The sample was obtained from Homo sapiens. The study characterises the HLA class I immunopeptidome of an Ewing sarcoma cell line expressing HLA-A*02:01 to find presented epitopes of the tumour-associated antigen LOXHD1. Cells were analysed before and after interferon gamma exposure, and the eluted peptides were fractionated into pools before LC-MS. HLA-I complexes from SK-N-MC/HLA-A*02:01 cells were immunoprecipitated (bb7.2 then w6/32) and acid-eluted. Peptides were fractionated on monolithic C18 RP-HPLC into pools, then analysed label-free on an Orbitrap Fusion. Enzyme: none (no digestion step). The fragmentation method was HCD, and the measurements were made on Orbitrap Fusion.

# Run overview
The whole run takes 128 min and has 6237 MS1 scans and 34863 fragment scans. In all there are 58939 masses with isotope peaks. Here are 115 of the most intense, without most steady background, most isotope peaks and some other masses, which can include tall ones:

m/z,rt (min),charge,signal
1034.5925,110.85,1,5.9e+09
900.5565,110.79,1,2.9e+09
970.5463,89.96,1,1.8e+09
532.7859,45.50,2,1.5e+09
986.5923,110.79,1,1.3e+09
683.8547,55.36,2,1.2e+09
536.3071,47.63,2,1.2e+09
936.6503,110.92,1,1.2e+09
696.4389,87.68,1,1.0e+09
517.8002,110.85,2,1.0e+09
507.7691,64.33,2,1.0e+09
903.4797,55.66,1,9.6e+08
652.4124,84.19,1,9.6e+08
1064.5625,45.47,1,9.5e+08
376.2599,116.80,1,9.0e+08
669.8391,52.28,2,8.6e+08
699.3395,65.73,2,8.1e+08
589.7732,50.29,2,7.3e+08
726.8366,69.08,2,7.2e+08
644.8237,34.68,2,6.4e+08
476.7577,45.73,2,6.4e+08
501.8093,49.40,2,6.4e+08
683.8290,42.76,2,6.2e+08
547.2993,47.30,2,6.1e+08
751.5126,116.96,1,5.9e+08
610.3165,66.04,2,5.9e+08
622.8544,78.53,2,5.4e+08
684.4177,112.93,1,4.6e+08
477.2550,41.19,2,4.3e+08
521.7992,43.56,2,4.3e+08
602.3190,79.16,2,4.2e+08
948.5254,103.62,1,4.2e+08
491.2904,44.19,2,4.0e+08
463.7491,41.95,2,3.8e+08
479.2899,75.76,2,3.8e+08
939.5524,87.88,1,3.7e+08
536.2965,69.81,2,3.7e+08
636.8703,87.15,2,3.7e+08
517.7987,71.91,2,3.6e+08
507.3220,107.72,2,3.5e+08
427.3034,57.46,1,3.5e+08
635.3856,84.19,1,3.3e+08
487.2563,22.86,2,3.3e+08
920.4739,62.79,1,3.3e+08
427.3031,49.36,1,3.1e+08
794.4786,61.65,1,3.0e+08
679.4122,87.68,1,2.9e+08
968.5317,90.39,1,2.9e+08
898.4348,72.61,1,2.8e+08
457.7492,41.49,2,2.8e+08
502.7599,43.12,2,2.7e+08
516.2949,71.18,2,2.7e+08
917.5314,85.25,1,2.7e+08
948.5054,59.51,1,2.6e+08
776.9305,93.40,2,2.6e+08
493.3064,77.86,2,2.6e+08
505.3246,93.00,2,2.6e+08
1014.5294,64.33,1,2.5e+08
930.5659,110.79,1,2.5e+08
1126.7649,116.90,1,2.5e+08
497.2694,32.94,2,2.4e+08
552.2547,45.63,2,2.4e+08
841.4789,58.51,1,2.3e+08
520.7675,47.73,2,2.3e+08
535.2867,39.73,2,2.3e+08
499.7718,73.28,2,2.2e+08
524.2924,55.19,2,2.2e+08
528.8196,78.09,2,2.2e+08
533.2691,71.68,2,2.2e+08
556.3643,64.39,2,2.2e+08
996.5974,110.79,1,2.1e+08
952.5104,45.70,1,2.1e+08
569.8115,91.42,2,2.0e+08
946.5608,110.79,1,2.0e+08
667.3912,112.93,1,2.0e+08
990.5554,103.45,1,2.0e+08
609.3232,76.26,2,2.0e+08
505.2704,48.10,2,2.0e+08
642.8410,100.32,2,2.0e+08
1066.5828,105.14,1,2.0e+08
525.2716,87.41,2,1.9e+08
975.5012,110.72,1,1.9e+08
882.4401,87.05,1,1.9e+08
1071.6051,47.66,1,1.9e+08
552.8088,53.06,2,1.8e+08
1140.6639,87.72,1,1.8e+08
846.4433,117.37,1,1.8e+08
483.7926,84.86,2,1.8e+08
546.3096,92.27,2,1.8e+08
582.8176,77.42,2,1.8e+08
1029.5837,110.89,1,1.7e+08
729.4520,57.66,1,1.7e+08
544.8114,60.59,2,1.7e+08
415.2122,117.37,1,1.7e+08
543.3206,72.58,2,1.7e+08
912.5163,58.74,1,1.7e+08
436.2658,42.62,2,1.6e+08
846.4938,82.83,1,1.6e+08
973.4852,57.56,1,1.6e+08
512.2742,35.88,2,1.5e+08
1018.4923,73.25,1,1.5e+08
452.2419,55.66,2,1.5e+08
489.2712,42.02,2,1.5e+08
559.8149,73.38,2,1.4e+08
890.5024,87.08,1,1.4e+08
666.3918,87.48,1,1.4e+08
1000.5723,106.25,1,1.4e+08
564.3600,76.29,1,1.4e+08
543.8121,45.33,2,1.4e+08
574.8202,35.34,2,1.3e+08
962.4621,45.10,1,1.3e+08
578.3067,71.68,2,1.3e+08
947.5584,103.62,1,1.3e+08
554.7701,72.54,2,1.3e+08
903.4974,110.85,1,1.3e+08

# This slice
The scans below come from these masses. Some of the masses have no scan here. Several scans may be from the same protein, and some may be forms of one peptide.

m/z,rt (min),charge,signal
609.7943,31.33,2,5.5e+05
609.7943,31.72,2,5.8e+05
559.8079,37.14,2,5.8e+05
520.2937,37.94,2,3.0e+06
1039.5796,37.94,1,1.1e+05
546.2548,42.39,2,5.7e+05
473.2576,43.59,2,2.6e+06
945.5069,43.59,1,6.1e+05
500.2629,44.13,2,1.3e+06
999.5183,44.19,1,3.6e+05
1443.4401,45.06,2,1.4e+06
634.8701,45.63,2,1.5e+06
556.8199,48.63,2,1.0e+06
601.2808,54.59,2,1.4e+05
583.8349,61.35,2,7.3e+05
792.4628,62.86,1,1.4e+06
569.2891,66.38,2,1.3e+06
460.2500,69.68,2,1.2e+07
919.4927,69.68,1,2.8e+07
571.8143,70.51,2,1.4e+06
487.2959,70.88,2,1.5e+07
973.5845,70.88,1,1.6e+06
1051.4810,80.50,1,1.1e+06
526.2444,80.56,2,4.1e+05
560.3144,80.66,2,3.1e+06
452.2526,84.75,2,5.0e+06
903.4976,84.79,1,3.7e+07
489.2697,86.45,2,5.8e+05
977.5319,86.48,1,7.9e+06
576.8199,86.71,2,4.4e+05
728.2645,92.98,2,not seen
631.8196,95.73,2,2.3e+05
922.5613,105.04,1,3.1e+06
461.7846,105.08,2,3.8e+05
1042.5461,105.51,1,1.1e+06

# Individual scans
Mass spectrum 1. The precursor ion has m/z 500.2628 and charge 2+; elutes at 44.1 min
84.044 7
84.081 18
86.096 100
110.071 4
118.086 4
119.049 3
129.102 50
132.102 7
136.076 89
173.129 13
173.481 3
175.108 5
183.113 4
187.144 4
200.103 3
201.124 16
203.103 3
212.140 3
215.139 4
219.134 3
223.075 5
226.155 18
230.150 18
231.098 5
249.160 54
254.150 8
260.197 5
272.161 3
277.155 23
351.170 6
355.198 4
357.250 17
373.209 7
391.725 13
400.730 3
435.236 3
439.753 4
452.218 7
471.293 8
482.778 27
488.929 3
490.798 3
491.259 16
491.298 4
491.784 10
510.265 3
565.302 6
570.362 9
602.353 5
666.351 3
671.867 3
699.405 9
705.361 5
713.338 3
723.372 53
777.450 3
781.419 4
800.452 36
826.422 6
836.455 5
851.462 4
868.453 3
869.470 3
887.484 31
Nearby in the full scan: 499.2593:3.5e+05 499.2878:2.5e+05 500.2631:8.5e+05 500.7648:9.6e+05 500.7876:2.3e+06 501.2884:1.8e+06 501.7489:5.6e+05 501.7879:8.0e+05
Matched peaks: immonium K-NH3 (84.081), immonium L/I (86.096), immonium Y (136.076), int TI-CO (187.144), int TK-H2O (212.140), int TI (215.139), y2 (223.075), int TK (230.150), a2 (249.160), int LGT-H2O (254.150), int LGT (272.161), b2 (277.155), y3 (351.170), int GTIT (373.209), b8^2 (439.753), y4 (452.218), prec-H2O^2 (491.259), y5 (565.302), y6 (666.351), y7-H2O (705.361), y7 (723.372), b7 (777.450), y8 (836.455)
First choice: YLGTITKTC
Confidence in the match: 99%
Further peaks fit a co-eluting peptide: ISTEVNPKL/2 at m/z 500.79, with y1 (132.102), b2 (201.124), y2 (260.197), y3 (357.250), y4 (471.293), y5 (570.362), y6 (699.405), y7 (800.452), b8 (869.470), y8 (887.484)

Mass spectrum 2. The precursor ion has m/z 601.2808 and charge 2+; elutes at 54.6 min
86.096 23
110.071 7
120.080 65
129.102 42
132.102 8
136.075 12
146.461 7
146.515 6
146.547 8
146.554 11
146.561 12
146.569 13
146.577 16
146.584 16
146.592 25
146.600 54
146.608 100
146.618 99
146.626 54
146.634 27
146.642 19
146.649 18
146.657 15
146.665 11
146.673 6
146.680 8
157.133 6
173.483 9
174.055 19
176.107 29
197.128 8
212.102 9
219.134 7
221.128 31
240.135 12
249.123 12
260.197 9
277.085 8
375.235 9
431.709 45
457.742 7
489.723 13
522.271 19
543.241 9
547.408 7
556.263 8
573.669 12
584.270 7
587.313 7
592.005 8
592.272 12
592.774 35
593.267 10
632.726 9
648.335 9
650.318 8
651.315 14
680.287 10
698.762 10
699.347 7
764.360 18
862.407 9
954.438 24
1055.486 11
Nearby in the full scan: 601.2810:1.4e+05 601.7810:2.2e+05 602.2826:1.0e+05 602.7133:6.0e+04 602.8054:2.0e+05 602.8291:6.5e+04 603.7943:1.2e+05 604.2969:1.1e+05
Matched peaks: immonium L/I (86.096), a2 (197.128), y2 (219.134), y3 (375.235), y7^2 (431.709), y4 (522.271), y5-CH4SO (587.313), prec-H2O^2 (592.272), prec-NH3^2 (592.774), y5 (651.315), b6 (680.287), y7 (862.407)
First choice: [-17.0265]-QLDPNEM[+15.9949]RTV
Confidence in the match: 99%

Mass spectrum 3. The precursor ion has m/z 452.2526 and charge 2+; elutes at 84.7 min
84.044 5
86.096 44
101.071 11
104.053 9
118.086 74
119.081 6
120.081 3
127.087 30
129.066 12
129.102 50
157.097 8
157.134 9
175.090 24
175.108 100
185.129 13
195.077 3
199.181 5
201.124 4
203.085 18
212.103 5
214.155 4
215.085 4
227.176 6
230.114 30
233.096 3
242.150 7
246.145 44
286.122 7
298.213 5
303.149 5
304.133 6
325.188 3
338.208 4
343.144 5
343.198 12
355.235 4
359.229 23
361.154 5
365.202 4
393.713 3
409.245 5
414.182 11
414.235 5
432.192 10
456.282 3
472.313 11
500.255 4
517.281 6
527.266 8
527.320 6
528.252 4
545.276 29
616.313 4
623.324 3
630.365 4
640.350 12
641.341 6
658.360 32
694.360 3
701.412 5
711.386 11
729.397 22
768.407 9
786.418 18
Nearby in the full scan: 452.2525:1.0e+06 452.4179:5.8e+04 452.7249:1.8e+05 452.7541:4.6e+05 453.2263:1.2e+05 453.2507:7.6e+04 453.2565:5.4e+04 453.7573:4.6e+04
Matched peaks: immonium Q-NH3 (84.044), immonium L/I (86.096), immonium Q (101.071), immonium M (104.053), y1 (118.086), int AG (129.066), y2-H2O (157.097), int LA-CO (157.134), a2 (175.090), y2 (175.108), int LA (185.129), int LL-CO (199.181), b2 (203.085), int TQ-H2O (212.103), int QL-CO (214.155), int MT-H2O (215.085), int LL (227.176), int TQ (230.114), int MT (233.096), int QL (242.150), y3 (246.145), b3-H2O (286.122), int LLA (298.213), b3 (304.133), int TQL-H2O (325.188), int MTQ-H2O (343.144), int TQL (343.198), int QLL (355.235), y4 (359.229), int MTQ (361.154), b4-H2O (414.182), b4 (432.192), int TQLL (456.282), y5 (472.313), a5 (517.281), b5-H2O (527.266), b5-NH3 (528.252), b5 (545.276), a6 (630.365), b6-H2O (640.350), b6 (658.360), b7-H2O (711.386), b7 (729.397), b8-H2O (768.407), b8 (786.418)
First choice: AMTQLLAGV
Confidence in the match: 99%

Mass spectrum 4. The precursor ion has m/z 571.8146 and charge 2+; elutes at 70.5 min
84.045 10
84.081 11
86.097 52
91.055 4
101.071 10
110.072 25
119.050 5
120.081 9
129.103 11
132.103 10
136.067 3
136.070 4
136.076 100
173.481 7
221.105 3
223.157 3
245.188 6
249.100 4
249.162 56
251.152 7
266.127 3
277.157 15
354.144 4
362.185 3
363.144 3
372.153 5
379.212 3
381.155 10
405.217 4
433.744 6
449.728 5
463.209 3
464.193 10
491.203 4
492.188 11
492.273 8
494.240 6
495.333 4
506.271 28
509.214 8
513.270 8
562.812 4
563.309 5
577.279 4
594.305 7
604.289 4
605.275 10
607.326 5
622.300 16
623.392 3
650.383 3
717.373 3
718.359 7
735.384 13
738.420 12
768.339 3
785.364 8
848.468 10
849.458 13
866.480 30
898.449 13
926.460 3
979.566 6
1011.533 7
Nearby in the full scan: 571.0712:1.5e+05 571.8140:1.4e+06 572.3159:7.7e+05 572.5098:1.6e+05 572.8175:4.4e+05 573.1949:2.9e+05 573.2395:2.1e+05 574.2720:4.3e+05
Matched peaks: immonium Q-NH3 (84.045), immonium L/I (86.097), immonium Q (101.071), immonium H (110.072), y1 (132.103), immonium Y (136.076), int HL-CO (223.157), y2 (245.188), a2 (249.162), int HL (251.152), int QH (266.127), b2 (277.157), int QDQ (372.153), int QHL (379.212), int DQH (381.155), b3 (405.217), y7^2 (433.744), b7^2 (449.728), int DQHL (494.240), y4 (495.333), b8^2 (506.271), int QDQH (509.214), prec-H2O^2 (562.812), prec-NH3^2 (563.309), y5 (623.392), y6 (738.420), b6-NH3 (768.339), b6 (785.364), y7-H2O (848.468), y7-NH3 (849.458), y7 (866.480), b7 (898.449), y8 (979.566), b8 (1011.533)
First choice: YLQDQHLLL
Confidence in the match: 99%

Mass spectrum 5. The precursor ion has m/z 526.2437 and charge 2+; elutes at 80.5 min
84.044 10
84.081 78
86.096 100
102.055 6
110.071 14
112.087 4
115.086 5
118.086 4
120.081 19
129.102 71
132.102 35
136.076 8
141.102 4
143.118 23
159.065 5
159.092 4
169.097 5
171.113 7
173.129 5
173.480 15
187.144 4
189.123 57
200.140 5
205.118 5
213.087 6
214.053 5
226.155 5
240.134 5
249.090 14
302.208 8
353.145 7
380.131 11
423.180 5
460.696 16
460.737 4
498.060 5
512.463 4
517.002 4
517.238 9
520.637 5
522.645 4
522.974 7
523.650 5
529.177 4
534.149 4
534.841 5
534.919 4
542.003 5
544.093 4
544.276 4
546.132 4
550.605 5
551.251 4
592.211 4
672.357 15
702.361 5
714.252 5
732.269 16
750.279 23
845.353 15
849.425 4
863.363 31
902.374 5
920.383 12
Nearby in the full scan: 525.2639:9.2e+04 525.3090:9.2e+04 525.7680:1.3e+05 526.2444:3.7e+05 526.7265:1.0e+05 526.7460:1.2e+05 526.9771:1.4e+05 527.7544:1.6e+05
Matched peaks: immonium L/I (86.096), y1 (132.102), y2-H2O (171.113), y2 (189.123), int PD (213.087), b2 (249.090), y3 (302.208), b3 (380.131), prec-H2O^2 (517.238), b5 (592.211), y7 (672.357), b7-H2O (732.269), b7 (750.279), b8-H2O (845.353), b8 (863.363), b9-H2O (902.374), b9 (920.383)
First choice: TM[+15.9949]MPDGTLGL
Confidence in the match: 95%

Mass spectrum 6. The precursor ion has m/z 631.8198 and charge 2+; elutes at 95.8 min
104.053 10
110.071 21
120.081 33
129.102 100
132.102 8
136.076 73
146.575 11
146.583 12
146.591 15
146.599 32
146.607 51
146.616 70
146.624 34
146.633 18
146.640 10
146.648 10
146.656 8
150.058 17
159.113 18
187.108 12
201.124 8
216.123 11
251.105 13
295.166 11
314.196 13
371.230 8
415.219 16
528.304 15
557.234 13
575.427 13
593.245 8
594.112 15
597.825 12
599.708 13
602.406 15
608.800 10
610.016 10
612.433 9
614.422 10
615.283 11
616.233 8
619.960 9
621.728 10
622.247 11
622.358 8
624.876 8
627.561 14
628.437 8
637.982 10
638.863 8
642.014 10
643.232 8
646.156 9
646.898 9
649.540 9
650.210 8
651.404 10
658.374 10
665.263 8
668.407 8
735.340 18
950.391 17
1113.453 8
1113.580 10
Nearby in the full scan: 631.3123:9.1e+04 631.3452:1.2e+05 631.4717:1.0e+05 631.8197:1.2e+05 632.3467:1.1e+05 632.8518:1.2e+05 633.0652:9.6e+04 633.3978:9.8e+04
Matched peaks: immonium M (104.053), y1 (150.058), a2 (159.113), b2 (187.108), y2 (251.105), b4 (415.219), b5 (528.304), y6 (622.247), y7 (735.340), b11 (1113.580)
First choice: SVIDIINGEATM
Confidence in the match: 90%

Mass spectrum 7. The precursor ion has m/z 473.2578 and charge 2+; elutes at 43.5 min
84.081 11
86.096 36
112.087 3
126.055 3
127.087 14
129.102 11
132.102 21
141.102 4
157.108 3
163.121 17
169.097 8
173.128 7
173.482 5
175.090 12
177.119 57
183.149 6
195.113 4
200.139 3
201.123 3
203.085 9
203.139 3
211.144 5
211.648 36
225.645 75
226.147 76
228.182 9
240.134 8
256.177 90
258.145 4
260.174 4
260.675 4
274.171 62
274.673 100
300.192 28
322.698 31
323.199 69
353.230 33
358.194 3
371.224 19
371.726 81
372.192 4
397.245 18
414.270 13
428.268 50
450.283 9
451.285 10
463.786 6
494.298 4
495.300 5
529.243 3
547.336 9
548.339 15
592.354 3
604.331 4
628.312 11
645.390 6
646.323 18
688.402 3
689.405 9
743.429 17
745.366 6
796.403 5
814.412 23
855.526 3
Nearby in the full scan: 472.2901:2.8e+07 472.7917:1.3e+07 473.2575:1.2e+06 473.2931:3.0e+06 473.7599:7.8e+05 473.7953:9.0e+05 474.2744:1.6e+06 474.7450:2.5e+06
Matched peaks: immonium K-NH3 (84.081), immonium L/I (86.096), y1 (132.102), a2 (175.090), b2 (203.085), y2 (203.139), y3 (300.192), b7^2 (372.192), b5-H2O (529.243), b6-H2O (628.312), b6 (646.323), y7 (743.429), b8-H2O (796.403), b8 (814.412)
First choice: AMEKSVPAI
Confidence in the match: 98%
Further peaks fit a co-eluting peptide: RVPPPPPIA/2 at m/z 472.29, with b2 (256.177), b3 (353.230), y4 (397.245), b4 (450.283), y5 (494.298), b5 (547.336), y7 (688.402)

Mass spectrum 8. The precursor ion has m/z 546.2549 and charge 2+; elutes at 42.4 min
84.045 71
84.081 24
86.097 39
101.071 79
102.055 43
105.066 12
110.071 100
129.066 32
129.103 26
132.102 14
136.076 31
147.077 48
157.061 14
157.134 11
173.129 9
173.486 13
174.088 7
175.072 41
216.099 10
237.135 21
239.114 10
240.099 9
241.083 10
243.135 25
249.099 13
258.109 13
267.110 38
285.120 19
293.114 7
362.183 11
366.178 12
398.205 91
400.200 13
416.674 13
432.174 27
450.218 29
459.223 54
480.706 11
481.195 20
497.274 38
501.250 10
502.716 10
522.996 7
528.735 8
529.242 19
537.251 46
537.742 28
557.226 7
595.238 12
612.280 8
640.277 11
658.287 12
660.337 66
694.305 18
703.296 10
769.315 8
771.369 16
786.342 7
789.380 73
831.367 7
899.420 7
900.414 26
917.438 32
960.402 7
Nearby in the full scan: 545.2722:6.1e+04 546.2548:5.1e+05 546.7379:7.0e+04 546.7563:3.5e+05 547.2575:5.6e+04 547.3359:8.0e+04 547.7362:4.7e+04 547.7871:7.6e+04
Matched peaks: immonium E-H2O (84.045), immonium L/I (86.097), immonium Q (101.071), immonium E (102.055), immonium H (110.071), y1 (132.102), immonium Y (136.076), a2 (147.077), b2-H2O (157.061), b2 (175.072), int SQ (216.099), int VH (237.135), int HE-CO (239.114), int QE-H2O (240.099), y2-H2O (243.135), int HE-H2O (249.099), int QE (258.109), int HE (267.110), b3-H2O (285.120), int EY (293.114), int VHE (366.178), y3 (398.205), int YVH (400.200), b4 (432.174), y7-H2O^2 (450.218), y7^2 (459.223), b8^2 (480.706), y4 (497.274), int EYVH (529.242), prec-H2O^2 (537.251), prec-NH3^2 (537.742), b5 (595.238), y5 (660.337), b6 (694.305), y6-H2O (771.369), y6 (789.380), b7 (831.367), y7-H2O (899.420), y7-NH3 (900.414), y7 (917.438), b8 (960.402)
First choice: SSQEYVHEL
Confidence in the match: 99%

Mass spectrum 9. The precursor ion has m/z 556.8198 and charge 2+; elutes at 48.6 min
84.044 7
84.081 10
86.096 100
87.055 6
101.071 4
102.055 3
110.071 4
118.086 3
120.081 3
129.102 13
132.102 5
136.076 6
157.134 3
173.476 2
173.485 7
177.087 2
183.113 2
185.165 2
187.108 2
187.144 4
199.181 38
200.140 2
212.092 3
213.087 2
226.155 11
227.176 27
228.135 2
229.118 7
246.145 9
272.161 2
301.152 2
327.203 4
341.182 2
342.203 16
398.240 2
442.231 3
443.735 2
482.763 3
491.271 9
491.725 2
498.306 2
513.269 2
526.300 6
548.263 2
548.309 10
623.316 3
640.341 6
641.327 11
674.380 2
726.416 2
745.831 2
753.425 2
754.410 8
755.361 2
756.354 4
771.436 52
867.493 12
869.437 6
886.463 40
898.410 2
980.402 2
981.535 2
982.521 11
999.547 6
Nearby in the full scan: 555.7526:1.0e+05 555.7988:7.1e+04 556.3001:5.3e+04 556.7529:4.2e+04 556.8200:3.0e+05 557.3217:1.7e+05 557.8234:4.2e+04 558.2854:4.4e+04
Matched peaks: immonium Q-NH3 (84.044), immonium K-NH3 (84.081), immonium L/I (86.096), immonium N (87.055), immonium Q (101.071), y1 (132.102), a2 (199.181), int DP (213.087), int PK (226.155), b2 (227.176), y2-H2O (228.135), y2-NH3 (229.118), y2 (246.145), int TAQ (301.152), int PKT (327.203), int DPK (341.182), b3 (342.203), int PKTA (398.240), int DPKT (442.231), y8^2 (443.735), b9-NH3^2 (482.763), b9^2 (491.271), int PKTAQ (526.300), prec-NH3^2 (548.309), int PKTAQN (640.341), y6 (674.380), y7-H2O (753.425), y7-NH3 (754.410), y7 (771.436), b8 (867.493), y8-NH3 (869.437), y8 (886.463), b9 (981.535), y9-NH3 (982.521), y9 (999.547)
First choice: ILDPKTAQNL
Confidence in the match: 99%

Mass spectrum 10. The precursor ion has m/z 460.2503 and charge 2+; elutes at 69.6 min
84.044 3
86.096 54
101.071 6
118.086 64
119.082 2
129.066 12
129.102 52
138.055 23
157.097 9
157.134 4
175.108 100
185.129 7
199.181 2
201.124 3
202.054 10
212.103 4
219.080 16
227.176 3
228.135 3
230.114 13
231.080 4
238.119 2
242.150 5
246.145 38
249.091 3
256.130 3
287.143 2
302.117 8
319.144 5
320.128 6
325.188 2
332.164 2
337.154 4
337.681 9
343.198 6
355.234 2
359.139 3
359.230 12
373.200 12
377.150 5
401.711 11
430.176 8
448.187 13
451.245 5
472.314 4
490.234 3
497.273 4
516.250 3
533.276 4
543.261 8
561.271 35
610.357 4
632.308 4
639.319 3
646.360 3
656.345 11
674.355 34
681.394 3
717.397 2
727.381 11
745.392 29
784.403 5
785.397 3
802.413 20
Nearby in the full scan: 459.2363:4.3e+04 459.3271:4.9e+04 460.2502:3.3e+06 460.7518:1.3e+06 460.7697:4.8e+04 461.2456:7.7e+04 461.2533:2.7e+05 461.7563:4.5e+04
Against scan 3, the neutral mass is about 16.00 Da heavier. The peaks in common include scan 3's y1, y2, y3, y4 and y5. Shifted by that mass: scan 3's b2 to 219.080, b3 to 320.128, b4 to 448.187, b5 to 561.271, b6 to 674.355.
Matched peaks: immonium Q-NH3 (84.044), immonium L/I (86.096), immonium Q (101.071), y1 (118.086), int AG (129.066), y2-H2O (157.097), int LA-CO (157.134), y2 (175.108), int LA (185.129), int LL-CO (199.181), int TQ-H2O (212.103), b2 (219.080), int LL (227.176), y3-H2O (228.135), int TQ (230.114), int M[+15.9949]T-H2O (231.080), int QL (242.150), y3 (246.145), int M[+15.9949]T (249.091), b3-CH4SO (256.130), b3-H2O (302.117), b3 (320.128), int TQL-H2O (325.188), int TQL (343.198), int QLL (355.234), int M[+15.9949]TQ-H2O (359.139), y4 (359.230), int M[+15.9949]TQ (377.150), b4-H2O (430.176), b4 (448.187), prec-H2O^2 (451.245), y5 (472.314), int M[+15.9949]TQL (490.234), b5-CH4SO (497.273), a5 (533.276), b5-H2O (543.261), b5 (561.271), b6-CH4SO (610.357), a6 (646.360), b6-H2O (656.345), b6 (674.355), b7-CH4SO (681.394), a7 (717.397), b7-H2O (727.381), b7 (745.392), b8-H2O (784.403), b8 (802.413)
First choice: AM[+15.9949]TQLLAGV
Confidence in the match: 99%

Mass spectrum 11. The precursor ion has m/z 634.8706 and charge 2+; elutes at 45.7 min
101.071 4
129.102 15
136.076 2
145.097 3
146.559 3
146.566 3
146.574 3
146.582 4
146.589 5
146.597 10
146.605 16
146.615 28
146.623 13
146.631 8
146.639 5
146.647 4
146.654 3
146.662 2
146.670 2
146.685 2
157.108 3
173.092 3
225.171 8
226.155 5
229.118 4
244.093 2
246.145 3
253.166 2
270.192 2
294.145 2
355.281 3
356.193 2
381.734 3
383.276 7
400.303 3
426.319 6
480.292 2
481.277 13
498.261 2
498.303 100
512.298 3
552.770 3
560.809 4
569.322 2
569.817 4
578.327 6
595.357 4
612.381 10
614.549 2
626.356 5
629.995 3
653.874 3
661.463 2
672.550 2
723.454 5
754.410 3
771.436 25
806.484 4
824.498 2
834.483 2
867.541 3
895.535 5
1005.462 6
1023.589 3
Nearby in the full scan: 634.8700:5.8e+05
Compared with scan 9, this peptide measures about 156.10 Da heavier. The peaks in common include that scan's y2 and y7. Shifted by that mass, divided by the ion's charge: that scan's b2 to 383.276 (b3 here), b3 to 498.303 (b4 here), b8 to 1023.589 (b9 here), b9^2 to 569.322 (b10^2 here).
Matched peaks: immonium Q (101.071), int TA-CO (145.097), int TA (173.092), int PK (226.155), y2-NH3 (229.118), y2 (246.145), b2-NH3 (253.166), b2 (270.192), a3 (355.281), y3-H2O (356.193), b3 (383.276), b4-H2O (480.292), b4-NH3 (481.277), b4 (498.303), b9^2 (512.298), b10-NH3^2 (560.809), b10^2 (569.322), b5-NH3 (578.327), b5 (595.357), prec-NH3^2 (626.356), b6 (723.454), y7-NH3 (754.410), y7 (771.436), b7-H2O (806.484), b7 (824.498), a8 (867.541), b8 (895.535), b9 (1023.589)
First choice: RILDPKTAQNL
Confidence in the match: 99%

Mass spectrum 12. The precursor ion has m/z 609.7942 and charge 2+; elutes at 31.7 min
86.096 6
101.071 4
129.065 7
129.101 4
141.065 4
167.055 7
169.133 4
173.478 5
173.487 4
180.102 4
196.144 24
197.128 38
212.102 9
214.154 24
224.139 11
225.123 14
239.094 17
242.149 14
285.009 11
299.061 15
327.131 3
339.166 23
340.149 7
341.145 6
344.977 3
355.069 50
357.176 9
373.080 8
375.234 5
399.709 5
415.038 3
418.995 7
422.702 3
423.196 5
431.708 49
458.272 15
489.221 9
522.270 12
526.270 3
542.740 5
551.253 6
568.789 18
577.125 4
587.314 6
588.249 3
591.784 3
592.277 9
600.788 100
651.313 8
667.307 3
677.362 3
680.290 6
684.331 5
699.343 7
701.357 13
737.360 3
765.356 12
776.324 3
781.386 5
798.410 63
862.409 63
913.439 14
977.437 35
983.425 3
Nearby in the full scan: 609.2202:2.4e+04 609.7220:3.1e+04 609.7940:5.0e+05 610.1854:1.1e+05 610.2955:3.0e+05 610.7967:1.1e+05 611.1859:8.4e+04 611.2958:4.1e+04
Compared with scan 2, this peptide measures about 17.03 Da heavier. The peaks in common include that scan's y3, y4, y5, y7 and y7^2.
Matched peaks: immonium L/I (86.096), a1 (101.071), int PN (212.102), a2 (214.154), b2-H2O (224.139), b2-NH3 (225.123), b2 (242.149), int DPN (327.131), b3-H2O (339.166), b3-NH3 (340.149), int PNE (341.145), b3 (357.176), y3 (375.234), y7-CH4SO^2 (399.709), y7-H2O^2 (422.702), y7-NH3^2 (423.196), y7^2 (431.708), y4-CH4SO (458.272), y8^2 (489.221), y4 (522.270), b9-NH3^2 (542.740), b9^2 (551.253), y5-CH4SO (587.314), prec-H2O^2 (600.788), y5 (651.313), b6-NH3 (680.290), y6-CH4SO (701.357), y6 (765.356), y7-CH4SO (798.410), y7 (862.409), y8-CH4SO (913.439), y8 (977.437), b8-NH3 (983.425)
First choice: QLDPNEM[+15.9949]RTV
Confidence in the match: 99%

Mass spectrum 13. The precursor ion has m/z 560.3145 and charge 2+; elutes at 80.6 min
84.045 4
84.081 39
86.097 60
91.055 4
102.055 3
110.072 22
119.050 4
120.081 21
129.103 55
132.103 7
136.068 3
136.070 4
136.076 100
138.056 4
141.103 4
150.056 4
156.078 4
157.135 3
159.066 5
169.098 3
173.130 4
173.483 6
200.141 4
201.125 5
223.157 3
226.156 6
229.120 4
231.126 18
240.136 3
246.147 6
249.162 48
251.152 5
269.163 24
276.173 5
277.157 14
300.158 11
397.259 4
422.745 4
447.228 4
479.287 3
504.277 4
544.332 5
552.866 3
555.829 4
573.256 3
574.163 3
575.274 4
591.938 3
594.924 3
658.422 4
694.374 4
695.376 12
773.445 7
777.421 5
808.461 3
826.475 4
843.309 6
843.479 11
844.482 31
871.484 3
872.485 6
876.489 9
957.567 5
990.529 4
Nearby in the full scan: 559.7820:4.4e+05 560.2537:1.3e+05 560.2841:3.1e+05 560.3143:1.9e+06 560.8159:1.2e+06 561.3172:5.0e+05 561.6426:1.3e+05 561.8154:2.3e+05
Matched peaks: immonium K-NH3 (84.081), immonium L/I (86.097), immonium H (110.072), immonium F (120.081), y1 (132.103), immonium Y (136.076), int DL-CO (201.125), int DL (229.120), a2 (249.162), y2-H2O (251.152), y2 (269.163), int FK (276.173), b2 (277.157), int LAD (300.158), y3 (397.259), int ADLF (447.228), y4 (544.332), y7 (843.479)
First choice: YLADLFKHL
Confidence in the match: 99%

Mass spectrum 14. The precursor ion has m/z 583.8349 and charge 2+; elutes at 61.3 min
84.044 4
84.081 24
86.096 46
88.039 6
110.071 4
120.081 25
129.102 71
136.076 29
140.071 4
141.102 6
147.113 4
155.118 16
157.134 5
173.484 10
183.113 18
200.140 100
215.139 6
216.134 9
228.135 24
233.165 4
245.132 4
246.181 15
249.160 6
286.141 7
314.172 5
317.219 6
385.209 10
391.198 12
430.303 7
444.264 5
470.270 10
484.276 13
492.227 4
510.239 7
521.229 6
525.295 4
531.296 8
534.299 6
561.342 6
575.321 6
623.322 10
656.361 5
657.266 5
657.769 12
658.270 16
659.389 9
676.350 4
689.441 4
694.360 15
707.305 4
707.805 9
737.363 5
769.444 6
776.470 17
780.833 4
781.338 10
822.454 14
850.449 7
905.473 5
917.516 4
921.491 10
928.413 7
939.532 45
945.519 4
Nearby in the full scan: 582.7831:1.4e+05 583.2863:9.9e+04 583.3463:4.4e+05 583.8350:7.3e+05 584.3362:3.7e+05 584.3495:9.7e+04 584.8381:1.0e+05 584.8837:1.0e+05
Matched peaks: immonium K-NH3 (84.081), immonium L/I (86.096), immonium Y (136.076), a2 (200.140), int SK (216.134), b2 (228.135), int ML (245.132), y2 (246.181), y3 (317.219), b3 (391.198), y4 (430.303), int KMLA (444.264), y8^2 (470.270), int YSKM (510.239), b9^2 (525.295), y5 (561.342), prec-NH3^2 (575.321), y6 (689.441), b6 (737.363), y7 (776.470), a7 (822.454), b7 (850.449), b8 (921.491), y8 (939.532)
First choice: NLYSKMLAKV
Confidence in the match: 99%

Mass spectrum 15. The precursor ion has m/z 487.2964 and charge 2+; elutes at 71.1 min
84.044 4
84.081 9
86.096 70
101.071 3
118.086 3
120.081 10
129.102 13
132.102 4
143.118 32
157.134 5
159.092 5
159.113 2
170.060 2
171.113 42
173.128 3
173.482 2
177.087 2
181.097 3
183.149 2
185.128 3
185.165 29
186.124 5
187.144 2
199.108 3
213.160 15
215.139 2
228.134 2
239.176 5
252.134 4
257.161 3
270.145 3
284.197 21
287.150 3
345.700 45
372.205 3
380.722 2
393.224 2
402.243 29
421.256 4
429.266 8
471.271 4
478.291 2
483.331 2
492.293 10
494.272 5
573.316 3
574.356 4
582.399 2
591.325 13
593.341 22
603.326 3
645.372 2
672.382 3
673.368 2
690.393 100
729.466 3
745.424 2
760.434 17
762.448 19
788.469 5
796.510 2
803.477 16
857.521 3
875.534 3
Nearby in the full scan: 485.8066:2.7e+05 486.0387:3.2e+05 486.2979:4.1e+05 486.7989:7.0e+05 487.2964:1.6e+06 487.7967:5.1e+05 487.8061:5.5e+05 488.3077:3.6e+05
Matched peaks: immonium L/I (86.096), y1 (118.086), immonium F (120.081), a2 (143.118), b2 (171.113), int PT-H2O (181.097), int PT (199.108), int PTA-H2O (252.134), y2-NH3 (257.161), int PTA (270.145), b3 (284.197), y6^2 (345.700), y7^2 (402.243), y3 (421.256), prec-H2O^2 (478.291), y4 (492.293), int PTAFR (573.316), y5 (593.341), y6-H2O (672.382), y6-NH3 (673.368), y6 (690.393), y7 (803.477)
First choice: AVLPTAFRV
Confidence in the match: 99%
Further peaks fit a co-eluting peptide: VLGKLAFQV/2 at m/z 487.81, with b2 (213.160), b6 (582.399), b7 (729.466), y7 (762.448), b8 (857.521), y8 (875.534)

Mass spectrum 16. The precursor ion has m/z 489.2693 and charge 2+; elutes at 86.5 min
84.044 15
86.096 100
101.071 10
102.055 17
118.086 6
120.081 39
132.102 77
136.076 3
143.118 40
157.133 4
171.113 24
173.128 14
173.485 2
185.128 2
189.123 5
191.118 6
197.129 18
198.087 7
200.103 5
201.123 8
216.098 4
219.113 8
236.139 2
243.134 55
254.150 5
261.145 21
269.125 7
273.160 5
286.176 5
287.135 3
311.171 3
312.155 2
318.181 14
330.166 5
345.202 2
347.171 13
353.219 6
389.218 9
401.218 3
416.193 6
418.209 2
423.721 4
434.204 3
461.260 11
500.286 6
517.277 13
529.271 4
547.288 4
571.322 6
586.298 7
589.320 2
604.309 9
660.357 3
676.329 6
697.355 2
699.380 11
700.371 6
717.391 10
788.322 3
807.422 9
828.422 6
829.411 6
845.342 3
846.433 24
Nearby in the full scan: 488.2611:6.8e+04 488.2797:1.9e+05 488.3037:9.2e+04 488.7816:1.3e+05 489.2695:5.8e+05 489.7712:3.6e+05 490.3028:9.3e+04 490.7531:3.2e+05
Matched peaks: immonium E-H2O (84.044), immonium L/I (86.096), immonium Q (101.071), immonium E (102.055), immonium F (120.081), y1 (132.102), a2 (143.118), b2 (171.113), int SI-CO (173.128), int FA-CO (191.118), int QS-H2O (198.087), int AQ (200.103), int SI (201.123), int QS (216.098), int FA (219.113), y2-H2O (243.134), y2 (261.145), int AQS-H2O (269.125), int AQS (287.135), int SIE-H2O (312.155), b3 (318.181), int SIE (330.166), int FAQ (347.171), b4 (389.218), int FAQS (434.204), y4 (461.260), b5 (517.277), b6-H2O (586.298), y5 (589.320), b6 (604.309), y6 (660.357), b7-H2O (699.380), b7-NH3 (700.371), b7 (717.391), y7 (807.422), b8-H2O (828.422), b8-NH3 (829.411), b8 (846.433)
First choice: AVFAQSIEL
Confidence in the match: 99%

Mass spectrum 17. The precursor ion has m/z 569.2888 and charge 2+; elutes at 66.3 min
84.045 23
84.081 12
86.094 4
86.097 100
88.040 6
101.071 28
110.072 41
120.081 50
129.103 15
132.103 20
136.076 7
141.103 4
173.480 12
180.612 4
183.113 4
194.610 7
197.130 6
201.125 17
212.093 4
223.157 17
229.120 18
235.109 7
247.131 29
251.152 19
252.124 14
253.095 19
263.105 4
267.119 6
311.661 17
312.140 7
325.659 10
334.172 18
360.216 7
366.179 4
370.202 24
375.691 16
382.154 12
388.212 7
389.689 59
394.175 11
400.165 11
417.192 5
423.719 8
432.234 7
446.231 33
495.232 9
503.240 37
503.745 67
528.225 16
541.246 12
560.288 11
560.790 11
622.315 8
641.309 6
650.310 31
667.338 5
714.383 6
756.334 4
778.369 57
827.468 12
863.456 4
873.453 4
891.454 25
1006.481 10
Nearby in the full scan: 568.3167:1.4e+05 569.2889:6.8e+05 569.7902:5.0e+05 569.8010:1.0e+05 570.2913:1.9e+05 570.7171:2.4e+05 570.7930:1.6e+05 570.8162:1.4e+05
Matched peaks: immonium Q-NH3 (84.045), immonium L/I (86.097), immonium D (88.040), immonium Q (101.071), immonium H (110.072), immonium F (120.081), y1 (132.103), a2 (223.157), y2-H2O (229.120), int DF-CO (235.109), y2 (247.131), b2 (251.152), b4^2 (252.124), int HD (253.095), int DF (263.105), b5^2 (325.659), y3 (360.216), int IHD (366.179), b3-H2O (370.202), b3 (388.212), b6^2 (389.689), int HDF (400.165), b7^2 (446.231), b8-NH3^2 (495.232), b4 (503.240), b8^2 (503.745), int HDFQ (528.225), prec-H2O^2 (560.288), prec-H2O^2 isotope (560.790), a5 (622.315), b5 (650.310), b6 (778.369), a7 (863.456), b7 (891.454), b8 (1006.481)
First choice: HIHDFQIDL
Confidence in the match: 99%

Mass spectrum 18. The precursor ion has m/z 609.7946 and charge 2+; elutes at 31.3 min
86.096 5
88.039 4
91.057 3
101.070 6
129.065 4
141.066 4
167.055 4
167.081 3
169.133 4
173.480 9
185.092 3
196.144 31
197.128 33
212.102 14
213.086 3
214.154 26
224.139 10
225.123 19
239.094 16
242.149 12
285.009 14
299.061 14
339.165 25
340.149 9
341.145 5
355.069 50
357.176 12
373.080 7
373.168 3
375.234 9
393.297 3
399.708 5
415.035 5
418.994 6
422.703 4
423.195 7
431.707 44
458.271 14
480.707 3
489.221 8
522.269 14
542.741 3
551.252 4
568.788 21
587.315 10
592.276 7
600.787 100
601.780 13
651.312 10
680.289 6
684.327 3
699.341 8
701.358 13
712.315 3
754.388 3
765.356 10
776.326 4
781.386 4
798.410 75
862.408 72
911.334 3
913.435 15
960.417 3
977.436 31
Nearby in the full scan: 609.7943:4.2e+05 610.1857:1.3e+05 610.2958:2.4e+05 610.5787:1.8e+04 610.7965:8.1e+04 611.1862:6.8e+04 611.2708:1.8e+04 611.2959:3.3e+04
The same precursor as scan 12 and at about the same time. Recurring here: scan 12's y3, y4, y5, y6, y7, y7^2, y8 and y8^2.
Matched peaks: immonium L/I (86.096), immonium D (88.039), a1 (101.070), int DP-CO (185.092), int PN (212.102), int DP (213.086), a2 (214.154), b2-H2O (224.139), b2-NH3 (225.123), b2 (242.149), b3-H2O (339.165), b3-NH3 (340.149), int PNE (341.145), b3 (357.176), y3 (375.234), y7-CH4SO^2 (399.708), y7-H2O^2 (422.703), y7-NH3^2 (423.195), y7^2 (431.707), y4-CH4SO (458.271), y8-NH3^2 (480.707), y8^2 (489.221), y4 (522.269), b9-NH3^2 (542.741), b9^2 (551.252), y5-CH4SO (587.315), prec-H2O^2 (600.787), y5 (651.312), b6-NH3 (680.289), y6-CH4SO (701.358), y6 (765.356), y7-CH4SO (798.410), y7 (862.408), y8-CH4SO (913.435), y8 (977.436)
First choice: QLDPNEM[+15.9949]RTV
Confidence in the match: 99%

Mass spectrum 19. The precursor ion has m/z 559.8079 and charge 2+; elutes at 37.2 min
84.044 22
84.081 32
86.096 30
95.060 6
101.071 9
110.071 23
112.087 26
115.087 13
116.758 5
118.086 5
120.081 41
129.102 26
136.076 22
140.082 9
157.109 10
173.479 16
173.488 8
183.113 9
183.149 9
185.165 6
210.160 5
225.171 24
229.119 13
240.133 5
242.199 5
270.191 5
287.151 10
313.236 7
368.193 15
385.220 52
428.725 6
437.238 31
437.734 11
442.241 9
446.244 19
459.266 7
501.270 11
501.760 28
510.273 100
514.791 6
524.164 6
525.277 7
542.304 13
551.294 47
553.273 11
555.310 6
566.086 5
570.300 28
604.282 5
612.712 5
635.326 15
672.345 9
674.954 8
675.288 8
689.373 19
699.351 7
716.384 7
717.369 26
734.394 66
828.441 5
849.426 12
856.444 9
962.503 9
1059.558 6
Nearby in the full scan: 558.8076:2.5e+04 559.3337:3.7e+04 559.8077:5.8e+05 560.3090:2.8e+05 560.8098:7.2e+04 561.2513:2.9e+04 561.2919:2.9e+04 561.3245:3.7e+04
Matched peaks: immonium Q-NH3 (84.044), immonium L/I (86.096), immonium Q (101.071), immonium R-NH3 (112.087), y1 (118.086), immonium F (120.081), y2-NH3 (229.119), a2 (242.199), b2 (270.191), b3-NH3 (368.193), b3 (385.220), b7-NH3^2 (428.725), b7^2 (437.238), b4 (442.241), b8^2 (501.270), a5 (542.304), prec-NH3^2 (551.294), b5-NH3 (553.273), b5 (570.300), a6 (689.373), b6-H2O (699.351), b6 (717.369), y6 (734.394), y7 (849.426), b7-NH3 (856.444), y8 (962.503)
First choice: RLDGQFRQV
Confidence in the match: 99%

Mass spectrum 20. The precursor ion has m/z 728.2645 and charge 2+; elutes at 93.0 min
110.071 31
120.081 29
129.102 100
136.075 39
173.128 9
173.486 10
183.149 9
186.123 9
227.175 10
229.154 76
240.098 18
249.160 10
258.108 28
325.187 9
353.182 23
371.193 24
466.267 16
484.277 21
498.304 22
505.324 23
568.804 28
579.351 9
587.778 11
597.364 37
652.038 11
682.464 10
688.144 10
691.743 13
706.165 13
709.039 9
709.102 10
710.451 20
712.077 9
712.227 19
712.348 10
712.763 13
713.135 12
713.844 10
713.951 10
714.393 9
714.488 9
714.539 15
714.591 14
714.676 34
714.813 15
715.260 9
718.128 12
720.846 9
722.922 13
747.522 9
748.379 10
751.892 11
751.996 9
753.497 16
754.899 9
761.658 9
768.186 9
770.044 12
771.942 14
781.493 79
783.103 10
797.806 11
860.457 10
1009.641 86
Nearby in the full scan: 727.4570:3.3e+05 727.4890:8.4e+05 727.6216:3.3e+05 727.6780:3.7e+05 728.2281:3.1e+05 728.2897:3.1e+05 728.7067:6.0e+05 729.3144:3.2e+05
Matched peaks: nothing assigned
First choice: not identified

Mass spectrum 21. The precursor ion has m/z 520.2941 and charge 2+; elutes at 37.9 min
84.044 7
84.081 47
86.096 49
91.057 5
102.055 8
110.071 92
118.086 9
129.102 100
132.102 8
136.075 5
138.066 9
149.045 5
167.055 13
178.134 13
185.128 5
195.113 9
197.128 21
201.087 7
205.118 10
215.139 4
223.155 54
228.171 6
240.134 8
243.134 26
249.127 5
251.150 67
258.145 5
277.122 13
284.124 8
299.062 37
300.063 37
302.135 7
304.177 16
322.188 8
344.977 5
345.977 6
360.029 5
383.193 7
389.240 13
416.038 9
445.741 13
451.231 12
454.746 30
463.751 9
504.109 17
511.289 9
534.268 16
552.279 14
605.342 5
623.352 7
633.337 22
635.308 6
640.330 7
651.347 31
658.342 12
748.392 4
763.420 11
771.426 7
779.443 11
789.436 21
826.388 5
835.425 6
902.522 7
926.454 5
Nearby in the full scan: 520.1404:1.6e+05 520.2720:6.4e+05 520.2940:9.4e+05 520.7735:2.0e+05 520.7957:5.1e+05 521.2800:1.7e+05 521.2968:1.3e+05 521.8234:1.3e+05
Matched peaks: immonium E-H2O (84.044), immonium K-NH3 (84.081), immonium L/I (86.096), immonium E (102.055), immonium H (110.071), y1 (132.102), int LA (185.128), int AE (201.087), a2 (223.155), int VK (228.171), int KE-H2O (240.134), y2-H2O (243.134), b2 (251.150), int KE (258.145), int AET-H2O (284.124), int AET (302.135), b3-H2O (304.177), b3 (322.188), y3 (389.240), b8-H2O^2 (445.741), b4 (451.231), b8^2 (454.746), prec-H2O^2 (511.289), b5-H2O (534.268), b5 (552.279), a6 (623.352), b6-H2O (633.337), b6 (651.347), y7-H2O (771.426), b7 (779.443), y7 (789.436), y8 (902.522)
First choice: HLAETVKEI
Confidence in the match: 99%

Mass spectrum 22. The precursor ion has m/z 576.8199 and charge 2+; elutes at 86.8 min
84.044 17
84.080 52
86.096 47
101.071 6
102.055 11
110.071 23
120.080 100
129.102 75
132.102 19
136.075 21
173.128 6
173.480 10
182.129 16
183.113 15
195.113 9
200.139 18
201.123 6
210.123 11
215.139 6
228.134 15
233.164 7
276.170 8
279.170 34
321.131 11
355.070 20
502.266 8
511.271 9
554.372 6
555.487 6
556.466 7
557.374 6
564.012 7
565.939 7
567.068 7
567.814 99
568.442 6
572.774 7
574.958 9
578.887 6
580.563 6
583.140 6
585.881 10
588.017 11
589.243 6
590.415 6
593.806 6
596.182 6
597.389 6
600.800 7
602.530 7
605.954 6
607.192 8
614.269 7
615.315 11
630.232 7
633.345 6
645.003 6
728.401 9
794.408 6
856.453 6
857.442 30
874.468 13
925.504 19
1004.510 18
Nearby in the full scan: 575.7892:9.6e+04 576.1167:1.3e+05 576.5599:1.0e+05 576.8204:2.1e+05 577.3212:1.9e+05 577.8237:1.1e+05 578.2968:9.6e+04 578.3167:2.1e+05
Matched peaks: immonium E-H2O (84.044), immonium K-NH3 (84.080), immonium L/I (86.096), a1 (101.071), immonium E (102.055), immonium F (120.080), y1 (132.102), a2 (200.139), b2-H2O (210.123), b2 (228.134), int FK (276.170), y2 (279.170), b8-H2O^2 (502.266), b8^2 (511.271), prec-H2O^2 (567.814), b5-NH3 (615.315), b6-NH3 (728.401), b7-H2O (856.453), b7-NH3 (857.442), b7 (874.468), y7 (925.504), b8-NH3 (1004.510)
First choice: QVFKELEFL
Confidence in the match: 70%

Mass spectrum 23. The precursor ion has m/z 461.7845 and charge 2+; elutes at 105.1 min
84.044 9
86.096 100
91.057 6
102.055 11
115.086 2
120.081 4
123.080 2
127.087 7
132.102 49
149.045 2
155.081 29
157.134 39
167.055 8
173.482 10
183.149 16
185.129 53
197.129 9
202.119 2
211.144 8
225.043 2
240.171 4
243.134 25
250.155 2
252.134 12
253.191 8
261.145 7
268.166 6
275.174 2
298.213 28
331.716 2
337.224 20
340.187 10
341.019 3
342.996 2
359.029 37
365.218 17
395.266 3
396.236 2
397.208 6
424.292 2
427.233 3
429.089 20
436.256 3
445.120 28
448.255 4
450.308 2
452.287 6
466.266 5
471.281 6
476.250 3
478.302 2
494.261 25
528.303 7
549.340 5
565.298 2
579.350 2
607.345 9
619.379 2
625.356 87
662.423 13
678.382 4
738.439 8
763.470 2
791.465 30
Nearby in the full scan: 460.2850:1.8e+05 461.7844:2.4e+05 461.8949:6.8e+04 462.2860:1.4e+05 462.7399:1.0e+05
Matched peaks: immonium E-H2O (84.044), immonium L/I (86.096), immonium E (102.055), int PG-CO (127.087), y1 (132.102), int PG (155.081), a2 (157.134), int LP-CO (183.149), b2 (185.129), int LP (211.144), y2-H2O (243.134), int PGP (252.134), y2 (261.145), int LPG (268.166), b3 (298.213), int PLE (340.187), int LPGP (365.218), b4 (395.266), int GPLE (397.208), a5 (424.292), b5 (452.287), y4 (471.281), int PGPLE (494.261), y5 (528.303), b6 (549.340), y6-H2O (607.345), y6 (625.356), b7 (662.423), y7 (738.439), a8 (763.470), b8 (791.465)
First choice: ALLPGPLEL
Confidence in the match: 99%

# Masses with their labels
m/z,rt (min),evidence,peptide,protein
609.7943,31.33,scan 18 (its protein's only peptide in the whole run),QLDPNEM[+15.9949]RTV,SACS (rests on one peptide)
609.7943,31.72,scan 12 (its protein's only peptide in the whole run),QLDPNEM[+15.9949]RTV,SACS (rests on one peptide)
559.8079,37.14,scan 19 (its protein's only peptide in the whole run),RLDGQFRQV,LRP5 (rests on one peptide)
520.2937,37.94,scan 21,HLAETVKEI,ZBTB40
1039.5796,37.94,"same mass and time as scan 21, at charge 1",HLAETVKEI,ZBTB40
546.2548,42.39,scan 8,SSQEYVHEL,DIAPH2
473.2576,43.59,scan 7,AMEKSVPAI,ZBTB40
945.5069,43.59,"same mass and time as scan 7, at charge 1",AMEKSVPAI,ZBTB40
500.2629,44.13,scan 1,YLGTITKTC,COPS6
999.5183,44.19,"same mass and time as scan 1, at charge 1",YLGTITKTC,COPS6
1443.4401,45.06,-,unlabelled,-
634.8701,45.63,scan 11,RILDPKTAQNL,DIAPH2
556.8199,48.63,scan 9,ILDPKTAQNL,DIAPH2
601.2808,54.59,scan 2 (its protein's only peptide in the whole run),[-17.0265]-QLDPNEM[+15.9949]RTV,SACS (rests on one peptide)
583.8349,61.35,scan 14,NLYSKMLAKV,IFI44L
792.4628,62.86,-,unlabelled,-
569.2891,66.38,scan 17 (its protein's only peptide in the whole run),HIHDFQIDL,POLR1E (rests on one peptide)
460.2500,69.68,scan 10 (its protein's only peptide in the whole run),AM[+15.9949]TQLLAGV,TNC (rests on one peptide)
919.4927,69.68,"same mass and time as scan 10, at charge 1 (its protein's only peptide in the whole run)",AM[+15.9949]TQLLAGV,TNC (rests on one peptide)
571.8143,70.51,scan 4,YLQDQHLLL,INPPL1
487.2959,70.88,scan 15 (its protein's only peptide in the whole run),AVLPTAFRV,GDAP1 (rests on one peptide)
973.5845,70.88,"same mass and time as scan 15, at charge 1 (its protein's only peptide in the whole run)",AVLPTAFRV,GDAP1 (rests on one peptide)
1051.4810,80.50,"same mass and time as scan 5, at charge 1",TM[+15.9949]MPDGTLGL,NONO
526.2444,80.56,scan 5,TM[+15.9949]MPDGTLGL,NONO
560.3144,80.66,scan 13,YLADLFKHL,FAM200C
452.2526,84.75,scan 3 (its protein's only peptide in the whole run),AMTQLLAGV,TNC (rests on one peptide)
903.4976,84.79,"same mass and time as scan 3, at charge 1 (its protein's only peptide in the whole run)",AMTQLLAGV,TNC (rests on one peptide)
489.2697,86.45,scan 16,AVFAQSIEL,ZBTB40
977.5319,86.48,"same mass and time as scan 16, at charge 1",AVFAQSIEL,ZBTB40
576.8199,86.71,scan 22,QVFKELEFL (uncertain),"COPS6, if the peptide is right"
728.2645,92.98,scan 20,unlabelled,-
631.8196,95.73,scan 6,SVIDIINGEATM,COPS6
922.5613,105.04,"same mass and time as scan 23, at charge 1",ALLPGPLEL,INPPL1
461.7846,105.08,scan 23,ALLPGPLEL,INPPL1
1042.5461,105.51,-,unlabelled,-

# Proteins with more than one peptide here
- Scans 1 and 6: 2 peptides of COP9 signalosome complex subunit 6 (COPS6, Q7L5N1). These scans cover residues 170-181 and 291-299 of its 327 residues. Scan 22 may belong here too.
- Scans 4 and 23: 2 peptides of Phosphatidylinositol 3,4,5-trisphosphate 5-phosphatase 2 (INPPL1, O15357). These scans cover residues 815-823 and 1144-1152 of its 1258 residues.
- Scans 7, 16 and 21: 3 peptides of Zinc finger and BTB domain-containing protein 40 (ZBTB40, Q9NUA8). These scans cover residues 604-612, 633-641 and 900-908 of its 1239 residues.
- Scans 8, 9 and 11: 3 peptides of Protein diaphanous homolog 2 (DIAPH2, O60879). These scans cover residues 162-170 and 707-717 of its 1101 residues.